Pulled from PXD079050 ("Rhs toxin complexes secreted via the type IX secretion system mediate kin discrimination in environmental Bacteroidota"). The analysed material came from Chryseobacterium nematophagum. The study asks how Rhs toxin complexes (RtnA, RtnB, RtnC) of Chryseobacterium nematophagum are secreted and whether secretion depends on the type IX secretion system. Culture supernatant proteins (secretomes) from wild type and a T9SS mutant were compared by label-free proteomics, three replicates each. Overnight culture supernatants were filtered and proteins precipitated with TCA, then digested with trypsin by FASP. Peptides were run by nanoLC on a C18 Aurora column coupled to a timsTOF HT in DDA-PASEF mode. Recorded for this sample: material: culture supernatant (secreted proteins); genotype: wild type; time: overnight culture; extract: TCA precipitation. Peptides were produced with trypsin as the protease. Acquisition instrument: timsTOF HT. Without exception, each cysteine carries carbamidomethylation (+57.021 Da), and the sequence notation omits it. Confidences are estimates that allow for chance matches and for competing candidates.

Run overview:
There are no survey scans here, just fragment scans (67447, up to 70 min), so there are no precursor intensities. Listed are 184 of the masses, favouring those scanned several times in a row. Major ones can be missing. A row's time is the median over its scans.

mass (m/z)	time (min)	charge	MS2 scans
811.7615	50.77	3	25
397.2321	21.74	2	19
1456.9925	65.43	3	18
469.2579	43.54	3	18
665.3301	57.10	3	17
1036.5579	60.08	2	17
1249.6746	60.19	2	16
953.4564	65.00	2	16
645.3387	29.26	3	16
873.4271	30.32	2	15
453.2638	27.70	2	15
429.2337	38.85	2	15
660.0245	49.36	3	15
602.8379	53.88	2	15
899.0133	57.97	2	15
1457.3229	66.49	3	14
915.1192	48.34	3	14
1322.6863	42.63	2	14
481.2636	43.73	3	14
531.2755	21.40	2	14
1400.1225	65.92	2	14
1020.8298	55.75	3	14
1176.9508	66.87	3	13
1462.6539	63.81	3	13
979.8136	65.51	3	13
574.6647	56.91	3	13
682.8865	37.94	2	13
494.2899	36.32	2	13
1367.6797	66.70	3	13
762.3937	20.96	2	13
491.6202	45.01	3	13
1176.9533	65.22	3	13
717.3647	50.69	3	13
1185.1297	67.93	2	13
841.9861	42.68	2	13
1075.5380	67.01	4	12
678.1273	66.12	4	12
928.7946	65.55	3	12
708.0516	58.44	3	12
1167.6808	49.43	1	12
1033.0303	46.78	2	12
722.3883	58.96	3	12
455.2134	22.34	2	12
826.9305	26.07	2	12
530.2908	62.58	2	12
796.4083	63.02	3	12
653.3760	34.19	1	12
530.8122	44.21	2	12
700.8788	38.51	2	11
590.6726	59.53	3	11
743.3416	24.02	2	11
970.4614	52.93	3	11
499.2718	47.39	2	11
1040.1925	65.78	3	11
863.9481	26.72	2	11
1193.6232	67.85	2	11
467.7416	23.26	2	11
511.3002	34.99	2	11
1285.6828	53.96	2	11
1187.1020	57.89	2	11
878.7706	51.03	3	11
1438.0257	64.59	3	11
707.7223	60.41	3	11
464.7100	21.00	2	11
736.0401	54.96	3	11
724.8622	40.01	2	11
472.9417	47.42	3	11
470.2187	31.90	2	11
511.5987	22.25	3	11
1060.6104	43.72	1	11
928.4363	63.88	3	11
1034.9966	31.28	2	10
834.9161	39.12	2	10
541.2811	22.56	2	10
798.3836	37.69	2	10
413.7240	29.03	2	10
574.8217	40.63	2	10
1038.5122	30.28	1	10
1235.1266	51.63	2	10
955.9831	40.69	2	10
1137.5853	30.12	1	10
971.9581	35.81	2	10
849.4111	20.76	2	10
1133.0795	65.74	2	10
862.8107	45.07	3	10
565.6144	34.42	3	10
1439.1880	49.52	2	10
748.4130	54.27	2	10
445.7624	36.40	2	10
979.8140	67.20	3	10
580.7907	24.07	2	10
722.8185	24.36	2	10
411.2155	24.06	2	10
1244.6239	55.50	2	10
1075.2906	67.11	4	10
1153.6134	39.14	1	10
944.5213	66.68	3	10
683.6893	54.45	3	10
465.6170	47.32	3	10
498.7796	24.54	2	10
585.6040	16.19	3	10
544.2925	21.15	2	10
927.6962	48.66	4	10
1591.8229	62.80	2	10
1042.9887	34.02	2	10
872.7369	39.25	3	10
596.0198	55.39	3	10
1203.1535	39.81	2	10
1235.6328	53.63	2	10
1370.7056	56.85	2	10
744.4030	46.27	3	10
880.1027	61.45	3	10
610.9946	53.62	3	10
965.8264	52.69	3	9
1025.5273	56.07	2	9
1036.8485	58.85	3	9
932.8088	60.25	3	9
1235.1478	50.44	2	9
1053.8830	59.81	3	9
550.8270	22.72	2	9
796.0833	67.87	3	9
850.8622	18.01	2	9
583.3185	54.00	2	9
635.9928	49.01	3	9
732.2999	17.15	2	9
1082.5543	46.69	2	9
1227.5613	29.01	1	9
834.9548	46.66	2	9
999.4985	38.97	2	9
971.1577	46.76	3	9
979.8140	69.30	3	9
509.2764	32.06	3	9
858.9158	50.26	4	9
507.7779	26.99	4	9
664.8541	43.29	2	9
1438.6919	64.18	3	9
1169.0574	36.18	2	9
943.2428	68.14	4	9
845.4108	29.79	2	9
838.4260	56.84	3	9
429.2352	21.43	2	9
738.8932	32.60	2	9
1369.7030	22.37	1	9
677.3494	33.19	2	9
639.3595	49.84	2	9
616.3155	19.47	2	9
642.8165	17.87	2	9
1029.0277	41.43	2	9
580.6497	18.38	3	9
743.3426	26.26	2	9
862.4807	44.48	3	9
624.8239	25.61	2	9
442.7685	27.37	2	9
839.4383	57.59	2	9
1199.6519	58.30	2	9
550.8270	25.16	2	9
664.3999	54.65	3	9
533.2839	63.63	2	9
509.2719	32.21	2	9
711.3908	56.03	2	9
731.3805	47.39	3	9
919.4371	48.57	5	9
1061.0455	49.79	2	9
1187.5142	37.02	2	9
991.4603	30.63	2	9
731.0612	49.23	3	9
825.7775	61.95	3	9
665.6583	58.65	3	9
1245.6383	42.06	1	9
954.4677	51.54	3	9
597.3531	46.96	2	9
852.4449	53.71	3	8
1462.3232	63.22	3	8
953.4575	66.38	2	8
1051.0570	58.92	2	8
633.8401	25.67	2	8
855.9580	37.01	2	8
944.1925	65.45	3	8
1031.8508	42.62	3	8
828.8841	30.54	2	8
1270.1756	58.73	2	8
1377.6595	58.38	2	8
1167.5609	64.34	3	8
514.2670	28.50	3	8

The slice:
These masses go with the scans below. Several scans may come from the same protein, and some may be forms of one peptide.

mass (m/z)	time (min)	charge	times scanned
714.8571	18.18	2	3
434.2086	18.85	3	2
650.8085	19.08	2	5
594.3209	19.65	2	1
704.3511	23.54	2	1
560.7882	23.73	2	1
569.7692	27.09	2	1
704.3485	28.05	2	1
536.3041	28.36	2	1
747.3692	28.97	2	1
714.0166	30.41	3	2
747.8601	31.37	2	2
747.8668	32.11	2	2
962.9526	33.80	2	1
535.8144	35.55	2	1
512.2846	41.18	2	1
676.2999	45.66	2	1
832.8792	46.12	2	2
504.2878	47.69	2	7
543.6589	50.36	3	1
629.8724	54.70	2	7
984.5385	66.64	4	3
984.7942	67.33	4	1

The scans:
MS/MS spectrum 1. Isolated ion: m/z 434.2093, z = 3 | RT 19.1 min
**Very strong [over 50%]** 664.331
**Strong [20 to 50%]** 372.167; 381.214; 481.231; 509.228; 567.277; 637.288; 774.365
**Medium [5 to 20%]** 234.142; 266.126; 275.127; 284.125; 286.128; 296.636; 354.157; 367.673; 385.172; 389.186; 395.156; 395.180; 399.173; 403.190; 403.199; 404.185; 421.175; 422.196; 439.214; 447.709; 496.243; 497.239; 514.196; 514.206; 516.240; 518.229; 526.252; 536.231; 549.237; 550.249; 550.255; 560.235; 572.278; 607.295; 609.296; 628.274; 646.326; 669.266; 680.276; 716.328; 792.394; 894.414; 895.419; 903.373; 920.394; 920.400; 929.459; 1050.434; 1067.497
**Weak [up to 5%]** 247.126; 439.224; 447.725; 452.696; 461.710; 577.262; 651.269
Suggested sequence: SFHHQPADFSK
Reliability: very strong
Peak identities: y2 = 234.142; int. HQ = 266.126; int. HH = 275.127; int. PAD = 284.125; b3-H2O = 354.157; b6^2 = 367.673; b3 = 372.167; y3 = 381.214; b7^2 = 403.190; int. ADFS = 421.175; int. FHH = 422.196; a4 = 481.231; y4 = 496.243; b4 = 509.228; int. PADFS = 518.229; y5-NH3 = 550.249; int. FHHQ = 550.255; y5 = 567.277; y10^2 = 607.295; b5 = 637.288; y6-H2O = 646.326; y6 = 664.331; b6-H2O = 716.328; y7-H2O = 774.365; y7 = 792.394; b8-NH3 = 903.373; b8 = 920.400; y8 = 929.459; b9-NH3 = 1050.434

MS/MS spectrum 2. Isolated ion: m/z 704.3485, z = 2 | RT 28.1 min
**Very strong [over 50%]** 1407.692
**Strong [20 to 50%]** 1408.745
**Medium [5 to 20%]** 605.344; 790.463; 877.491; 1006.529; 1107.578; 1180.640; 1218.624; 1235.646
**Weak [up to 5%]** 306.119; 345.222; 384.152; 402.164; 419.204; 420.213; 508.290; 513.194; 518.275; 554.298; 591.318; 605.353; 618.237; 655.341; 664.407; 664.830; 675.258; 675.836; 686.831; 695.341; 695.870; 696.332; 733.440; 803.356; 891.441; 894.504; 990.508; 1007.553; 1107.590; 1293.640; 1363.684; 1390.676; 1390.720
Suggested sequence: NGETEFINIQDK
Reliability: strong
Peak identities: b4-H2O = 384.152; b4 = 402.164; b5-H2O = 513.194; y9^2 = 554.298; p-H2O^2 = 695.341; y7 = 877.491; y8 = 1006.529; y9 = 1107.578; y10-H2O = 1218.624; y11 = 1293.640; p = 1407.692

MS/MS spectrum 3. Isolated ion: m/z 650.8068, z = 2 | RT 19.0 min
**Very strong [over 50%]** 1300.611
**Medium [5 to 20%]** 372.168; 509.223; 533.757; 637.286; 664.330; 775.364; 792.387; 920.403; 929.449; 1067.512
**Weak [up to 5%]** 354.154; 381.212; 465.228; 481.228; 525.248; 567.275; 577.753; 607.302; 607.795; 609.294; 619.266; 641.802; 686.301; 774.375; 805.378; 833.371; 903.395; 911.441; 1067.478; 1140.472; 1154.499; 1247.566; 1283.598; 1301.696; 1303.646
The same neutral mass as scan 1, in a different charge state and at about the same time. Shared peaks include scan 1's b5, b8, y3, y5, y6, y7, y8 and y10^2.
Suggested sequence: SFHHQPADFSK
Reliability: very strong
Peak identities: b3-H2O = 354.154; b3 = 372.168; y3 = 381.212; y8^2 = 465.228; a4 = 481.228; b4 = 509.223; y9-NH3^2 = 525.248; y9^2 = 533.757; y5 = 567.275; b10^2 = 577.753; y10^2 = 607.302; b5-H2O = 619.266; b5 = 637.286; p-H2O^2 = 641.802; y6 = 664.330; y7-H2O = 774.375; y7-NH3 = 775.364; y7 = 792.387; b7 = 805.378; y8-H2O = 911.441; b8 = 920.403; y8 = 929.449; b9 = 1067.478; b10 = 1154.499; p = 1300.611

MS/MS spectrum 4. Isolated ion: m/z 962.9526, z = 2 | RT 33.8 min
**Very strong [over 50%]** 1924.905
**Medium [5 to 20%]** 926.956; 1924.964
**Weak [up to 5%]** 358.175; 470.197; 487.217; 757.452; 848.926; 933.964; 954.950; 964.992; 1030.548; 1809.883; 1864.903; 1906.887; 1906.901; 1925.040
Suggested sequence: DNKEFTCGTDESPIAIK
Reliability: strong
Peak identities: b3 = 358.175; b4-NH3 = 470.197; b4 = 487.217; y7 = 757.452; y10 = 1030.548; y16 = 1809.883; p = 1924.905

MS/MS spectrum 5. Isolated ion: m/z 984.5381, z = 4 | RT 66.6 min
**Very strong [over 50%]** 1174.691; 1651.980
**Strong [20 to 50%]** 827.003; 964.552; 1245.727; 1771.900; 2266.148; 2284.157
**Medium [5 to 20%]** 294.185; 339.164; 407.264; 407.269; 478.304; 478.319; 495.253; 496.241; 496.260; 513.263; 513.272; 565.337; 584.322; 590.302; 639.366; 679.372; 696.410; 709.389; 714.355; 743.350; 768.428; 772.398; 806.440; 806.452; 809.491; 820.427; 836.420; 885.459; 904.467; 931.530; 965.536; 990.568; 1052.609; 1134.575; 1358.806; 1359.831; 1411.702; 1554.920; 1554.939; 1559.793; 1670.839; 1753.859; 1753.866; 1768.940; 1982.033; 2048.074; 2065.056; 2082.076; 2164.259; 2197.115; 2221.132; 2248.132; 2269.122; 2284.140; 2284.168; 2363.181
Suggested sequence: QVQINLIDKTCDIETPITNSPPVIAPLPVFYTIPK
Reliability: strong
Peak identities: b3-NH3 = 339.164; int. PPVI = 407.264; int. PPVIA = 478.304; b6-NH3 = 679.372; b6 = 696.410; y6 = 768.428; b7 = 809.491; y8 = 964.552; b9 = 1052.609; y10 = 1174.691; y11 = 1245.727; y12 = 1358.806; b12-NH3 = 1411.702; y14 = 1554.920; y15 = 1651.980; b14 = 1670.839; b15-H2O = 1753.866; b15 = 1771.900; b17 = 1982.033; b18-H2O = 2065.056; y20 = 2164.259; b19 = 2197.115; b20-H2O = 2266.148; b20 = 2284.157; b21-H2O = 2363.181

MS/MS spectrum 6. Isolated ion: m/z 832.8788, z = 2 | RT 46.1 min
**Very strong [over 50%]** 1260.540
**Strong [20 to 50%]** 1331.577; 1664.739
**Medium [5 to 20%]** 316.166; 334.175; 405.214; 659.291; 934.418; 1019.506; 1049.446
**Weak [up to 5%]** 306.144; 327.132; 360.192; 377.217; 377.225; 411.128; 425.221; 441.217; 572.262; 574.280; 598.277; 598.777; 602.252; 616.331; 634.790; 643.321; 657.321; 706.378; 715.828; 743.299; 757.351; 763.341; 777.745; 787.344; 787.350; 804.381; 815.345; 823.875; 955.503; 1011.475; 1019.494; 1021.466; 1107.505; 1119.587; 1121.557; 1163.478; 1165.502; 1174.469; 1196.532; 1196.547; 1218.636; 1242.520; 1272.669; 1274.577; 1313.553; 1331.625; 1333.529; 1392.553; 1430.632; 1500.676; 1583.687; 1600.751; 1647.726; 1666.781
Suggested sequence: FSVAPNDFQSMM[Oxidation]FK
Reliability: weak
Other contenders: FSVAPNDFQSM[Oxidation]MFK [weak]
These differ only in where the modification sits.
Peak identities, taking the likeliest candidate: b3-H2O = 316.166; int. PND = 327.132; b3 = 334.175; a4 = 377.217; b4 = 405.214; y3 = 441.217; y4 = 572.262; y5 = 659.291; y12^2 = 715.828; y6 = 787.350; p-H2O^2 = 823.875; y7 = 934.418; y8 = 1049.446; y9 = 1163.478; y10-CH4SO = 1196.547; y10-H2O = 1242.520; y10 = 1260.540; y11 = 1331.577; p = 1664.739

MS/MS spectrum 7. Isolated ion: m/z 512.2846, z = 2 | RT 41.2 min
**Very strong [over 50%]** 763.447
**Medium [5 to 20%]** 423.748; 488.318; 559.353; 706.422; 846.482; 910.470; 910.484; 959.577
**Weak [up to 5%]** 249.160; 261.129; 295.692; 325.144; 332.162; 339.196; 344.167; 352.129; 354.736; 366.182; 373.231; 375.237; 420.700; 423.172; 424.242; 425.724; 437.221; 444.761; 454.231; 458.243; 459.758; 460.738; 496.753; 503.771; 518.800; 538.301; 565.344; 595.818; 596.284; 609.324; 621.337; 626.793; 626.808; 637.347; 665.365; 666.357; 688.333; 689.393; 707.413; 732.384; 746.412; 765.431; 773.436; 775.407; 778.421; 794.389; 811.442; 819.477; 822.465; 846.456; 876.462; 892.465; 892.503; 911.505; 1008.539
Suggested sequence: LM[Oxidation]GFALTVR
Reliability: very strong
Peak identities: b2 = 261.129; y3 = 375.237; int. M[Oxidation]GFA = 423.172; y4 = 488.318; p-NH3^2 = 503.771; y5 = 559.353; y6-NH3 = 689.393; y6 = 706.422; b7-H2O = 732.384; y7-NH3 = 746.412; y7 = 763.447; y8-CH4SO = 846.482; y8-H2O = 892.465; y8 = 910.484

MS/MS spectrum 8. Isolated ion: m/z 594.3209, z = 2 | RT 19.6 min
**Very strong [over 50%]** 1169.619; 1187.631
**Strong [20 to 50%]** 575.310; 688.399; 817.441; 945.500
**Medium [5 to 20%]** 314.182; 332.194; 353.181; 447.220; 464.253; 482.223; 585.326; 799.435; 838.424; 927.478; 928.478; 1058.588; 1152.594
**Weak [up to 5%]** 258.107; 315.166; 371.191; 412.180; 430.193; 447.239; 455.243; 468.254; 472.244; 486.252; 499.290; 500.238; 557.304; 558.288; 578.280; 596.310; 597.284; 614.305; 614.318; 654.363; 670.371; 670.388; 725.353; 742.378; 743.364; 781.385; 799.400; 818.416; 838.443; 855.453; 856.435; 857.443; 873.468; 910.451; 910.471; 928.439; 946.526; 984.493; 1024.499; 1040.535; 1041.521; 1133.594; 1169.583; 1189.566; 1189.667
Suggested sequence: ELQELKDQGK
Reliability: moderate
Other contenders: EIQELKDQGK [very weak]
The sequence fits with Ile and with Leu.
Peak identities, taking the likeliest candidate: int. QE = 258.107; y3-H2O = 314.182; y3-NH3 = 315.166; y3 = 332.194; b3-H2O = 353.181; b3 = 371.191; y4-NH3 = 430.193; y4 = 447.220; y8-H2O^2 = 464.253; b4-H2O = 482.223; int. ELKD = 486.252; int. QELK = 499.290; b4 = 500.238; y5-H2O = 557.304; y5-NH3 = 558.288; y5 = 575.310; y6-H2O = 670.388; y6 = 688.399; y7-H2O = 799.435; y7 = 817.441; b7-H2O = 838.424; b7 = 856.435; y8-H2O = 927.478; y8-NH3 = 928.478; y8 = 945.500; b8 = 984.493; b9-NH3 = 1024.499; b9 = 1041.521; y9 = 1058.588; p = 1187.631

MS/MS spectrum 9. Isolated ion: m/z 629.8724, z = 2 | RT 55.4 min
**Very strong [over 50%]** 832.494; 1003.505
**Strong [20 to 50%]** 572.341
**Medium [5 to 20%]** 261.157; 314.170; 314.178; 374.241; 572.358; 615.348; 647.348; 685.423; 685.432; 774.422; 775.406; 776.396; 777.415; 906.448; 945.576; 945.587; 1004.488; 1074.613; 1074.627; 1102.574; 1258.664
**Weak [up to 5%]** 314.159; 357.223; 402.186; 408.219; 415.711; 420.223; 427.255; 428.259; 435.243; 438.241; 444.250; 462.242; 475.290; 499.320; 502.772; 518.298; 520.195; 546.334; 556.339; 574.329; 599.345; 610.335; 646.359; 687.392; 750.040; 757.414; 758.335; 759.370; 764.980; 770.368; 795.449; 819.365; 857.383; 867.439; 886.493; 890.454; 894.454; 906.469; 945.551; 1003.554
Suggested sequence: AIEIFLPTLGGK
Reliability: very strong
Peak identities: y3 = 261.157; b3 = 314.170; y4 = 374.241; b4 = 427.255; y5 = 475.290; y6 = 572.341; b5 = 574.329; y7 = 685.423; y8 = 832.494; y9 = 945.576; y10 = 1074.613

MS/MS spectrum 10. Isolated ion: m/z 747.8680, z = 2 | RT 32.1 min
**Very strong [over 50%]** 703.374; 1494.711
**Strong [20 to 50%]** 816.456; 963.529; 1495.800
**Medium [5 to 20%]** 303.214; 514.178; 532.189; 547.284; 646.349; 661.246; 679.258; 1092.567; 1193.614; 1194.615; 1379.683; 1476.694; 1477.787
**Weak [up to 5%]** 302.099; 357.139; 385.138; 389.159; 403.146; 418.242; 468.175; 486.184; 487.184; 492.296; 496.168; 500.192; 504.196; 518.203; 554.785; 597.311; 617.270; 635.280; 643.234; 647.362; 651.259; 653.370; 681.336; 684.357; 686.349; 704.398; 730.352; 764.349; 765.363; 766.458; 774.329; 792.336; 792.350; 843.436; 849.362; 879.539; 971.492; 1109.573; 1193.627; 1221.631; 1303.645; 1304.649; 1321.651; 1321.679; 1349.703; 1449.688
Suggested sequence: N[Deamidated]GETEFIGVEDKR
Reliability: strong
Peak identities: b3 = 302.099; y2 = 303.214; b4-H2O = 385.138; b4 = 403.146; y3 = 418.242; a5 = 504.196; b5-H2O = 514.178; b5 = 532.189; y4 = 547.284; y10^2 = 597.311; y5 = 646.349; a6 = 651.259; b6-H2O = 661.246; b6 = 679.258; y12-H2O^2 = 681.336; y6-NH3 = 686.349; y6 = 703.374; a7 = 764.349; b7-H2O = 774.329; b7 = 792.336; y7 = 816.456; b8 = 849.362; y8 = 963.529; y9 = 1092.567; y10 = 1193.614; y10+i = 1194.615; y11-H2O = 1304.649; y12 = 1379.683; p = 1494.711

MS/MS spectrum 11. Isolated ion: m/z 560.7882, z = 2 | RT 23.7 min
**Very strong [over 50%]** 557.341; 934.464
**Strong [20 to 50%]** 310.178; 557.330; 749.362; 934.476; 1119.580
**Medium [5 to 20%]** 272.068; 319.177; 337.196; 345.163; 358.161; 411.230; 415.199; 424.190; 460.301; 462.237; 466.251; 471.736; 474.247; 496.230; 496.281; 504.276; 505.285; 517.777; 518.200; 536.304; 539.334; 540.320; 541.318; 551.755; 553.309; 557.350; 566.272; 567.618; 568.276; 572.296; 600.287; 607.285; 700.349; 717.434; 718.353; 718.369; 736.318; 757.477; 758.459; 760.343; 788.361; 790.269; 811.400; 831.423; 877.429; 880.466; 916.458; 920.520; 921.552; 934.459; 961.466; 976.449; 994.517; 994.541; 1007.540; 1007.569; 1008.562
Suggested sequence: SVGKEFYYK
Reliability: strong
Peak identities: y2 = 310.178; y5 = 749.362; b7 = 811.400; y6 = 877.429; y7-H2O = 916.458; y7 = 934.464

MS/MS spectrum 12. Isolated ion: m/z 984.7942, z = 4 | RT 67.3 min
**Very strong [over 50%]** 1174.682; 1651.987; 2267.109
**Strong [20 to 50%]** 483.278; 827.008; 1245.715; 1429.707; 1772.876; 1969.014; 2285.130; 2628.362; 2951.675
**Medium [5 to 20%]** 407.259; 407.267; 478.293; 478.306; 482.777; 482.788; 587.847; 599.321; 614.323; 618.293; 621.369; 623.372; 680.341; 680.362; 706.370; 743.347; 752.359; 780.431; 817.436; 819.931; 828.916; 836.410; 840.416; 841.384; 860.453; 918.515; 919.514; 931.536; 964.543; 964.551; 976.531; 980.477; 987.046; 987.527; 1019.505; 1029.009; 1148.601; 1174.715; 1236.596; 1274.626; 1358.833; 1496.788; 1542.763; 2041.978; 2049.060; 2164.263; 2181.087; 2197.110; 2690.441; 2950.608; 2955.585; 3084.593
Suggested sequence: QVQIN[Deamidated]LIDKTCDIETPITNSPPVIAPLPVFYTIPK
Reliability: very weak
Other contenders: QVQ[Deamidated]INLIDKTCDIETPITNSPPVIAPLPVFYTIPK [very weak]; Q[Deamidated]VQINLIDKTCDIETPITNSPPVIAPLPVFYTIPK [very weak]
These differ only in where the modification sits.
Peak identities, taking the likeliest candidate: int. PPVI = 407.267; int. PPVIA = 478.306; y8^2 = 482.777; y10^2 = 587.847; y5 = 621.369; y11^2 = 623.372; b6-NH3 = 680.362; b14^2 = 836.410; y17-NH3^2 = 918.515; y8 = 964.551; y10 = 1174.682; y11 = 1245.715; y12 = 1358.833; b12 = 1429.707; b13 = 1542.763; y15 = 1651.987; b15 = 1772.876; y20 = 2164.263; b19-NH3 = 2181.087; b20-H2O = 2267.109; b20 = 2285.130; b27-NH3 = 2955.585

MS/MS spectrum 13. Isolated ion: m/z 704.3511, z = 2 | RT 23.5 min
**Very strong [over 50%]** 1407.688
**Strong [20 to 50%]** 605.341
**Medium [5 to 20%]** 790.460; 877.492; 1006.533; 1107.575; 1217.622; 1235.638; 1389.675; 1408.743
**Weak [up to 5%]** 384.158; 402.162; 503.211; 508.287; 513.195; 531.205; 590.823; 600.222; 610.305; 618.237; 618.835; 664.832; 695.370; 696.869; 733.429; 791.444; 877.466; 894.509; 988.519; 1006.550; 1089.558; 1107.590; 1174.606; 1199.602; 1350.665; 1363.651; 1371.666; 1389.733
Same precursor as scan 2, but 5 min earlier. Recurring here: that scan's b4, y8 and y9.
Suggested sequence: NGETEFINIQDK
Reliability: strong
Peak identities: b4-H2O = 384.158; b4 = 402.162; a5 = 503.211; b5-H2O = 513.195; b5 = 531.205; y10-NH3^2 = 610.305; y7 = 877.466; y8-H2O = 988.519; y8 = 1006.533; y9-H2O = 1089.558; y9 = 1107.575

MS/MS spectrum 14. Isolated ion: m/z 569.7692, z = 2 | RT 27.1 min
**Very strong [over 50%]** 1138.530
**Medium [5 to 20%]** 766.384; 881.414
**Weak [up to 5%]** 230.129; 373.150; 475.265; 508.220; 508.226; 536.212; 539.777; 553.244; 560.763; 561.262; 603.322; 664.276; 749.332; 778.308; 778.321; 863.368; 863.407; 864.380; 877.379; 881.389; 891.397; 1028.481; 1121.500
Suggested sequence: unidentified

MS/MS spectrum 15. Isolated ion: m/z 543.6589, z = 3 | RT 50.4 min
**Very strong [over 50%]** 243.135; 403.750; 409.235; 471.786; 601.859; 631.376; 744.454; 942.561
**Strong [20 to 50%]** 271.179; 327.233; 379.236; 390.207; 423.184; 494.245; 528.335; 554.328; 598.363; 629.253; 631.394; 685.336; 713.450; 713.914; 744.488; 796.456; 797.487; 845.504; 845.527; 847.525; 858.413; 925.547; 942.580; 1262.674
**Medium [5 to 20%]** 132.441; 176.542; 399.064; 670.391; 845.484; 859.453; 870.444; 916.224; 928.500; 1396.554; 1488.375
Relative to scan 9, this peptide measures about 370.22 Da heavier. Shifted by that mass: that scan's y3 to 631.376 (y6 here), y4 to 744.454 (y7 here), y5 to 845.504 (y8 here), y6 to 942.561 (y9 here).
Suggested sequence: AIEIFLPTLGGKLEK
Reliability: strong
Peak identities: y9^2 = 471.786; y10^2 = 528.335; int. PTLGGK = 554.328; y11^2 = 601.859; y6 = 631.376; y13-H2O^2 = 713.914; y7 = 744.454; y8 = 845.504; y9-NH3 = 925.547; y9 = 942.561

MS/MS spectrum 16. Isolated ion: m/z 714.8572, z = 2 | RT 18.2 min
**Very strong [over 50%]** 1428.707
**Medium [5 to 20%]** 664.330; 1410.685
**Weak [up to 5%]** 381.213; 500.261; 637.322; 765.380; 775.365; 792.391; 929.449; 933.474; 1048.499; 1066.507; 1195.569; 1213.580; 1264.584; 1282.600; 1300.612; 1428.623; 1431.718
Compared with scan 1, the neutral mass is about 128.09 Da heavier. Shared peaks include that scan's y3, y6, y7 and y8. Shifted by that mass: that scan's b3 to 500.261 (b4 here), b4 to 637.322 (b5 here), b5 to 765.380 (b6 here), b8 to 1048.499 (b9 here).
Suggested sequence: KSFHHQPADFSK
Reliability: very strong
Peak identities: y3 = 381.213; b4 = 500.261; b5 = 637.322; y6 = 664.330; b6 = 765.380; y7-NH3 = 775.365; y7 = 792.391; y8 = 929.449; b8 = 933.474; b9 = 1048.499; y9 = 1066.507; b10 = 1195.569; y10 = 1213.580; b11-H2O = 1264.584; b11 = 1282.600; y11 = 1300.612; p = 1428.707

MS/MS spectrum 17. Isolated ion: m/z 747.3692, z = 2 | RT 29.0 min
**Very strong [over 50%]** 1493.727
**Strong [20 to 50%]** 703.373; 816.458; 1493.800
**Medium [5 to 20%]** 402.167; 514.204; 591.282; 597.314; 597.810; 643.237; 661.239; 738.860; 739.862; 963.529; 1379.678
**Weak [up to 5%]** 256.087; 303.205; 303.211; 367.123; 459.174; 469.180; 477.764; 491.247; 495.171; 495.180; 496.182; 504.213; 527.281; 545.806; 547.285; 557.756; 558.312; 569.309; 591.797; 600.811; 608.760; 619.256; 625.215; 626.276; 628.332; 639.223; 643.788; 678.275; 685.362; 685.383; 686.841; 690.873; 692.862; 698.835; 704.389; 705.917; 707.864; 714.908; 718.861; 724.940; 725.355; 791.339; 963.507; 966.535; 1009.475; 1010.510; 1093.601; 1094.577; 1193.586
Relative to scan 10, this peptide measures about 1.00 Da lighter. Recurring here: scan 10's y2, y4, y6, y7, y8, y10^2 and y12. Shifted by that mass: that scan's b6 to 678.275.
Suggested sequence: NGETEFIGVEDKR
Reliability: very strong
Peak identities: y2 = 303.211; b4 = 402.167; int. TEFI = 491.247; y4 = 547.285; y10^2 = 597.314; b6 = 678.275; y6-H2O = 685.362; y6 = 703.373; p-NH3^2 = 738.860; y7 = 816.458; y8 = 963.529; y12 = 1379.678; p = 1493.727

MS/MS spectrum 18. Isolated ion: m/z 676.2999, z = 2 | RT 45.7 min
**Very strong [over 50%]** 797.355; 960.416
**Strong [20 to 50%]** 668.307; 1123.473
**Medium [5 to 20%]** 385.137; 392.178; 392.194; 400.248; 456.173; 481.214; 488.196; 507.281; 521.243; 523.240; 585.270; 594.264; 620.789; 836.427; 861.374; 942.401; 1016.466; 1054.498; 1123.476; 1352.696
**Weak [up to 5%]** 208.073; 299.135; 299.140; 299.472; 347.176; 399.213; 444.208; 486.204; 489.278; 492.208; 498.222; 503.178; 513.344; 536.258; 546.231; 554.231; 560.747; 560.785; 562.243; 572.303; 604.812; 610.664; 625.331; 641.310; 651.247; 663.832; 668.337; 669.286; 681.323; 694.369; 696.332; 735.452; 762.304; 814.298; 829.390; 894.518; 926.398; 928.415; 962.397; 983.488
Suggested sequence: DLYYQ[Deamidated]FENMK
Reliability: very strong
Peak identities: b3 = 392.178; y3 = 392.194; y4 = 521.243; y8^2 = 562.243; y5 = 668.307; y6 = 797.355; b7-H2O = 942.401; b7 = 960.416; y8 = 1123.476

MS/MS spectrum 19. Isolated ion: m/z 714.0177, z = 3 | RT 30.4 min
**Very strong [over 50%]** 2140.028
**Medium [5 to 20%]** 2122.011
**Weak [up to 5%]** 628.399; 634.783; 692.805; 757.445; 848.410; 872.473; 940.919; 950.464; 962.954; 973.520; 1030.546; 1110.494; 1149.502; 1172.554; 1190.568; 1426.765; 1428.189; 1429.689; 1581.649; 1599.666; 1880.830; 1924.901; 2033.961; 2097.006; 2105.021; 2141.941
Suggested sequence: SKDNKEFTCGTDESPIAIK
Reliability: very strong
Peak identities: y6 = 628.399; b11^2 = 634.783; y7 = 757.445; y15^2 = 848.410; y8 = 872.473; b17^2 = 940.919; b8 = 950.464; y17^2 = 962.954; y9 = 973.520; y10 = 1030.546; b9 = 1110.494; b10-H2O = 1149.502; y11-H2O = 1172.554; y11 = 1190.568; b14-H2O = 1581.649; b14 = 1599.666; b17 = 1880.830; y17 = 1924.901; p = 2140.028

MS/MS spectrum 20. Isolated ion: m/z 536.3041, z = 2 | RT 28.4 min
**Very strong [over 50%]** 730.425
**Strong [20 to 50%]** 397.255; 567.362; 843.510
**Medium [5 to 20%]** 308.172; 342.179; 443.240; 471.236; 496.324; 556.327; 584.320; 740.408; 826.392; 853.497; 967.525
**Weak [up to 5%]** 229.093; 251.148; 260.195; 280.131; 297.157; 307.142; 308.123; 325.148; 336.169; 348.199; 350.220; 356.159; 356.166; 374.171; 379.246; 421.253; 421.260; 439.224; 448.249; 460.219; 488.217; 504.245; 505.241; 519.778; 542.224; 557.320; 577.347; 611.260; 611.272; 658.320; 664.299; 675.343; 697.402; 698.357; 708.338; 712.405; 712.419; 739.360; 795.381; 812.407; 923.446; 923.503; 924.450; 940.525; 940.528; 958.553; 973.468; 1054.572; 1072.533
Suggested sequence: NNIYAVHLK
Reliability: very strong
Peak identities: b2 = 229.093; int. HL = 251.148; y2 = 260.195; int. AVH = 308.172; b3-NH3 = 325.148; b3 = 342.179; int. VHL = 350.220; y3-H2O = 379.246; y3 = 397.255; int. AVHL = 421.253; int. YAVH = 471.236; b4-NH3 = 488.217; y4 = 496.324; b4 = 505.241; y5 = 567.362; b6-NH3 = 658.320; b6 = 675.343; y6 = 730.425; b7-NH3 = 795.381; b7 = 812.407; y7 = 843.510; y8-NH3 = 940.525

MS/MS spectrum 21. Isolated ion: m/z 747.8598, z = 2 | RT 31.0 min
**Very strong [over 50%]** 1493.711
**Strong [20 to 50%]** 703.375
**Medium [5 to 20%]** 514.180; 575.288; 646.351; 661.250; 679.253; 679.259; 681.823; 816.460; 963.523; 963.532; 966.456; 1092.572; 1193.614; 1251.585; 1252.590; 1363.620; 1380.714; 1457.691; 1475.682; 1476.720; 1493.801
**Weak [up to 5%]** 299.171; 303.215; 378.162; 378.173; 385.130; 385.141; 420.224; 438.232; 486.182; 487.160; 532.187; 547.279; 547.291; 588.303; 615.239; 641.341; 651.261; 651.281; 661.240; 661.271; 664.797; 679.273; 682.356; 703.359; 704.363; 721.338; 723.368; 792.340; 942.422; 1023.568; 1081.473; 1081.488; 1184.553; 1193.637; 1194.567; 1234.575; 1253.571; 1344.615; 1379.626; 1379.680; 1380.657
Same precursor as scan 10. Shared peaks include that scan's y4, y5, y6, y7, y8, y9, y10 and y12.
Suggested sequence: N[Deamidated]GETEFIGVEDKR
Reliability: very strong
Peak identities: y2 = 303.215; b4-H2O = 385.130; b5-H2O = 514.180; b5 = 532.187; y4 = 547.279; y10-H2O^2 = 588.303; y5 = 646.351; a6 = 651.261; b6-H2O = 661.250; b6 = 679.259; y12-NH3^2 = 681.823; y6 = 703.375; b7 = 792.340; y7 = 816.460; y8 = 963.523; y9 = 1092.572; y10 = 1193.614; y12 = 1379.680

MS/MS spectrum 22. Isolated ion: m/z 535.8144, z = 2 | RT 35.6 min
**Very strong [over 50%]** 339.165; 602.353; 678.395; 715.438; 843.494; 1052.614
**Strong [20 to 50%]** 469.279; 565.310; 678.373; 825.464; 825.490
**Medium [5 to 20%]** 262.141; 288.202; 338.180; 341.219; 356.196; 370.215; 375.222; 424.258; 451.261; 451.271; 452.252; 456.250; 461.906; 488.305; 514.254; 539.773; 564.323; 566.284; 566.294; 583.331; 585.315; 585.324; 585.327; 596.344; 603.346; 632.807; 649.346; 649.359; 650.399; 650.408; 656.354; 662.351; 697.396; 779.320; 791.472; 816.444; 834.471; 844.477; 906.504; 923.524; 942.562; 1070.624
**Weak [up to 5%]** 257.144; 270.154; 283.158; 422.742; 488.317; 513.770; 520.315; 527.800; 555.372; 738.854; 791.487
Suggested sequence: QVQINLIDK
Reliability: very strong
Peak identities: y2 = 262.141; b3-H2O = 338.180; b3-NH3 = 339.165; int. VQI = 341.219; b3 = 356.196; y3 = 375.222; b4-H2O = 451.271; b4-NH3 = 452.252; int. NLID = 456.250; b4 = 469.279; y4 = 488.305; b5-H2O = 565.310; b5-NH3 = 566.294; b5 = 583.331; y5-NH3 = 585.324; y5 = 602.353; b6-H2O = 678.395; y6 = 715.438; b7-H2O = 791.472; y7-H2O = 825.490; y7 = 843.494; b8-H2O = 906.504; y8 = 942.562; p = 1070.624

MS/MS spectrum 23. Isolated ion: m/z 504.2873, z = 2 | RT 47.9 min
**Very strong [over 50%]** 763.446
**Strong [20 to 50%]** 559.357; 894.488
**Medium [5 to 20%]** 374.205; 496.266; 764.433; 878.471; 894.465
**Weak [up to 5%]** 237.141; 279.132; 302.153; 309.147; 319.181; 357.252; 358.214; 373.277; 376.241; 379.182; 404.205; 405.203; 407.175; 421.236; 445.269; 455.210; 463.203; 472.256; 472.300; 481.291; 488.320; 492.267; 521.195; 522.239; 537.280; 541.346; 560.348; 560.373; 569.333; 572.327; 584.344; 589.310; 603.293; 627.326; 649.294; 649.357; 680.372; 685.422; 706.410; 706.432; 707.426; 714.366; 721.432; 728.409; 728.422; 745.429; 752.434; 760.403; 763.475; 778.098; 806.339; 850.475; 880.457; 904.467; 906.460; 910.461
Relative to scan 7, this peptide measures about 15.99 Da lighter. Shared peaks include scan 7's y4, y5, y6 and y7. Moved by the same mass: scan 7's y8 to 894.488.
Suggested sequence: LMGFALTVR
Reliability: very strong
Peak identities: b3 = 302.153; int. MGFA = 407.175; y4 = 488.320; y5-H2O = 541.346; y5 = 559.357; y6 = 706.432; y7 = 763.446; y8 = 894.488

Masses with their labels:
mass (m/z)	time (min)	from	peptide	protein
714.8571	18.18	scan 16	KSFHHQPADFSK	T9SS C-terminal target domain-containing protein (A0A3M7L5T4)
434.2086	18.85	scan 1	SFHHQPADFSK	T9SS C-terminal target domain-containing protein (A0A3M7L5T4)
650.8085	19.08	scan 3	SFHHQPADFSK	T9SS C-terminal target domain-containing protein (A0A3M7L5T4)
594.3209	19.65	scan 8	ELQELKDQGK (I or L uncertain)	T9SS C-terminal target domain-containing protein (A0A3M7L5T4)
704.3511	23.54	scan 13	NGETEFINIQDK	a variant or close relative of T9SS C-terminal target domain-containing protein (A0A3M7L5T4)
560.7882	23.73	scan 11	SVGKEFYYK	T9SS C-terminal target domain-containing protein (A0A3M7L5T4)
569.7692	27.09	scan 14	not assigned	-
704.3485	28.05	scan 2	NGETEFINIQDK	a variant or close relative of T9SS C-terminal target domain-containing protein (A0A3M7L5T4)
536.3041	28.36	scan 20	NNIYAVHLK	T9SS C-terminal target domain-containing protein (A0A3M7L5T4)
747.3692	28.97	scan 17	NGETEFIGVEDKR	T9SS C-terminal target domain-containing protein (A0A3M7L5T4)
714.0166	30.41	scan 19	SKDNKEFTCGTDESPIAIK	T9SS C-terminal target domain-containing protein (A0A3M7L5T4)
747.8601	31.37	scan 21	N[Deamidated]GETEFIGVEDKR	T9SS C-terminal target domain-containing protein (A0A3M7L5T4)
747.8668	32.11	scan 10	N[Deamidated]GETEFIGVEDKR	T9SS C-terminal target domain-containing protein (A0A3M7L5T4)
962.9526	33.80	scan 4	DNKEFTCGTDESPIAIK	T9SS C-terminal target domain-containing protein (A0A3M7L5T4)
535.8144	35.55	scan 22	QVQINLIDK	T9SS C-terminal target domain-containing protein (A0A3M7L5T4)
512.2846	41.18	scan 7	LM[Oxidation]GFALTVR	T9SS C-terminal target domain-containing protein (A0A3M7L5T4)
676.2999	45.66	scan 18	DLYYQ[Deamidated]FENMK	T9SS C-terminal target domain-containing protein (A0A3M7L5T4)
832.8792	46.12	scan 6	FSVAPNDFQSMM[Oxidation]FK (site uncertain)	T9SS C-terminal target domain-containing protein (A0A3M7L5T4)
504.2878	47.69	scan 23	LMGFALTVR	T9SS C-terminal target domain-containing protein (A0A3M7L5T4)
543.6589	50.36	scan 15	AIEIFLPTLGGKLEK	T9SS C-terminal target domain-containing protein (A0A3M7L5T4)
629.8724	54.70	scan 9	AIEIFLPTLGGK	T9SS C-terminal target domain-containing protein (A0A3M7L5T4)
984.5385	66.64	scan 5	QVQINLIDKTCDIETPITNSPPVIAPLPVFYTIPK	T9SS C-terminal target domain-containing protein (A0A3M7L5T4)
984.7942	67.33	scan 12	QVQIN[Deamidated]LIDKTCDIETPITNSPPVIAPLPVFYTIPK (site uncertain)	T9SS C-terminal target domain-containing protein (A0A3M7L5T4)

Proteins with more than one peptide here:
- Scans 1, 2, 3, 4, 5, 6, 7, 8, 9, 10, 11, 12, 13, 15, 16, 17, 18, 19, 20, 21, 22 and 23: 16 peptides of T9SS C-terminal target domain-containing protein (D1632_17430, A0A3M7L5T4) or of its close relatives.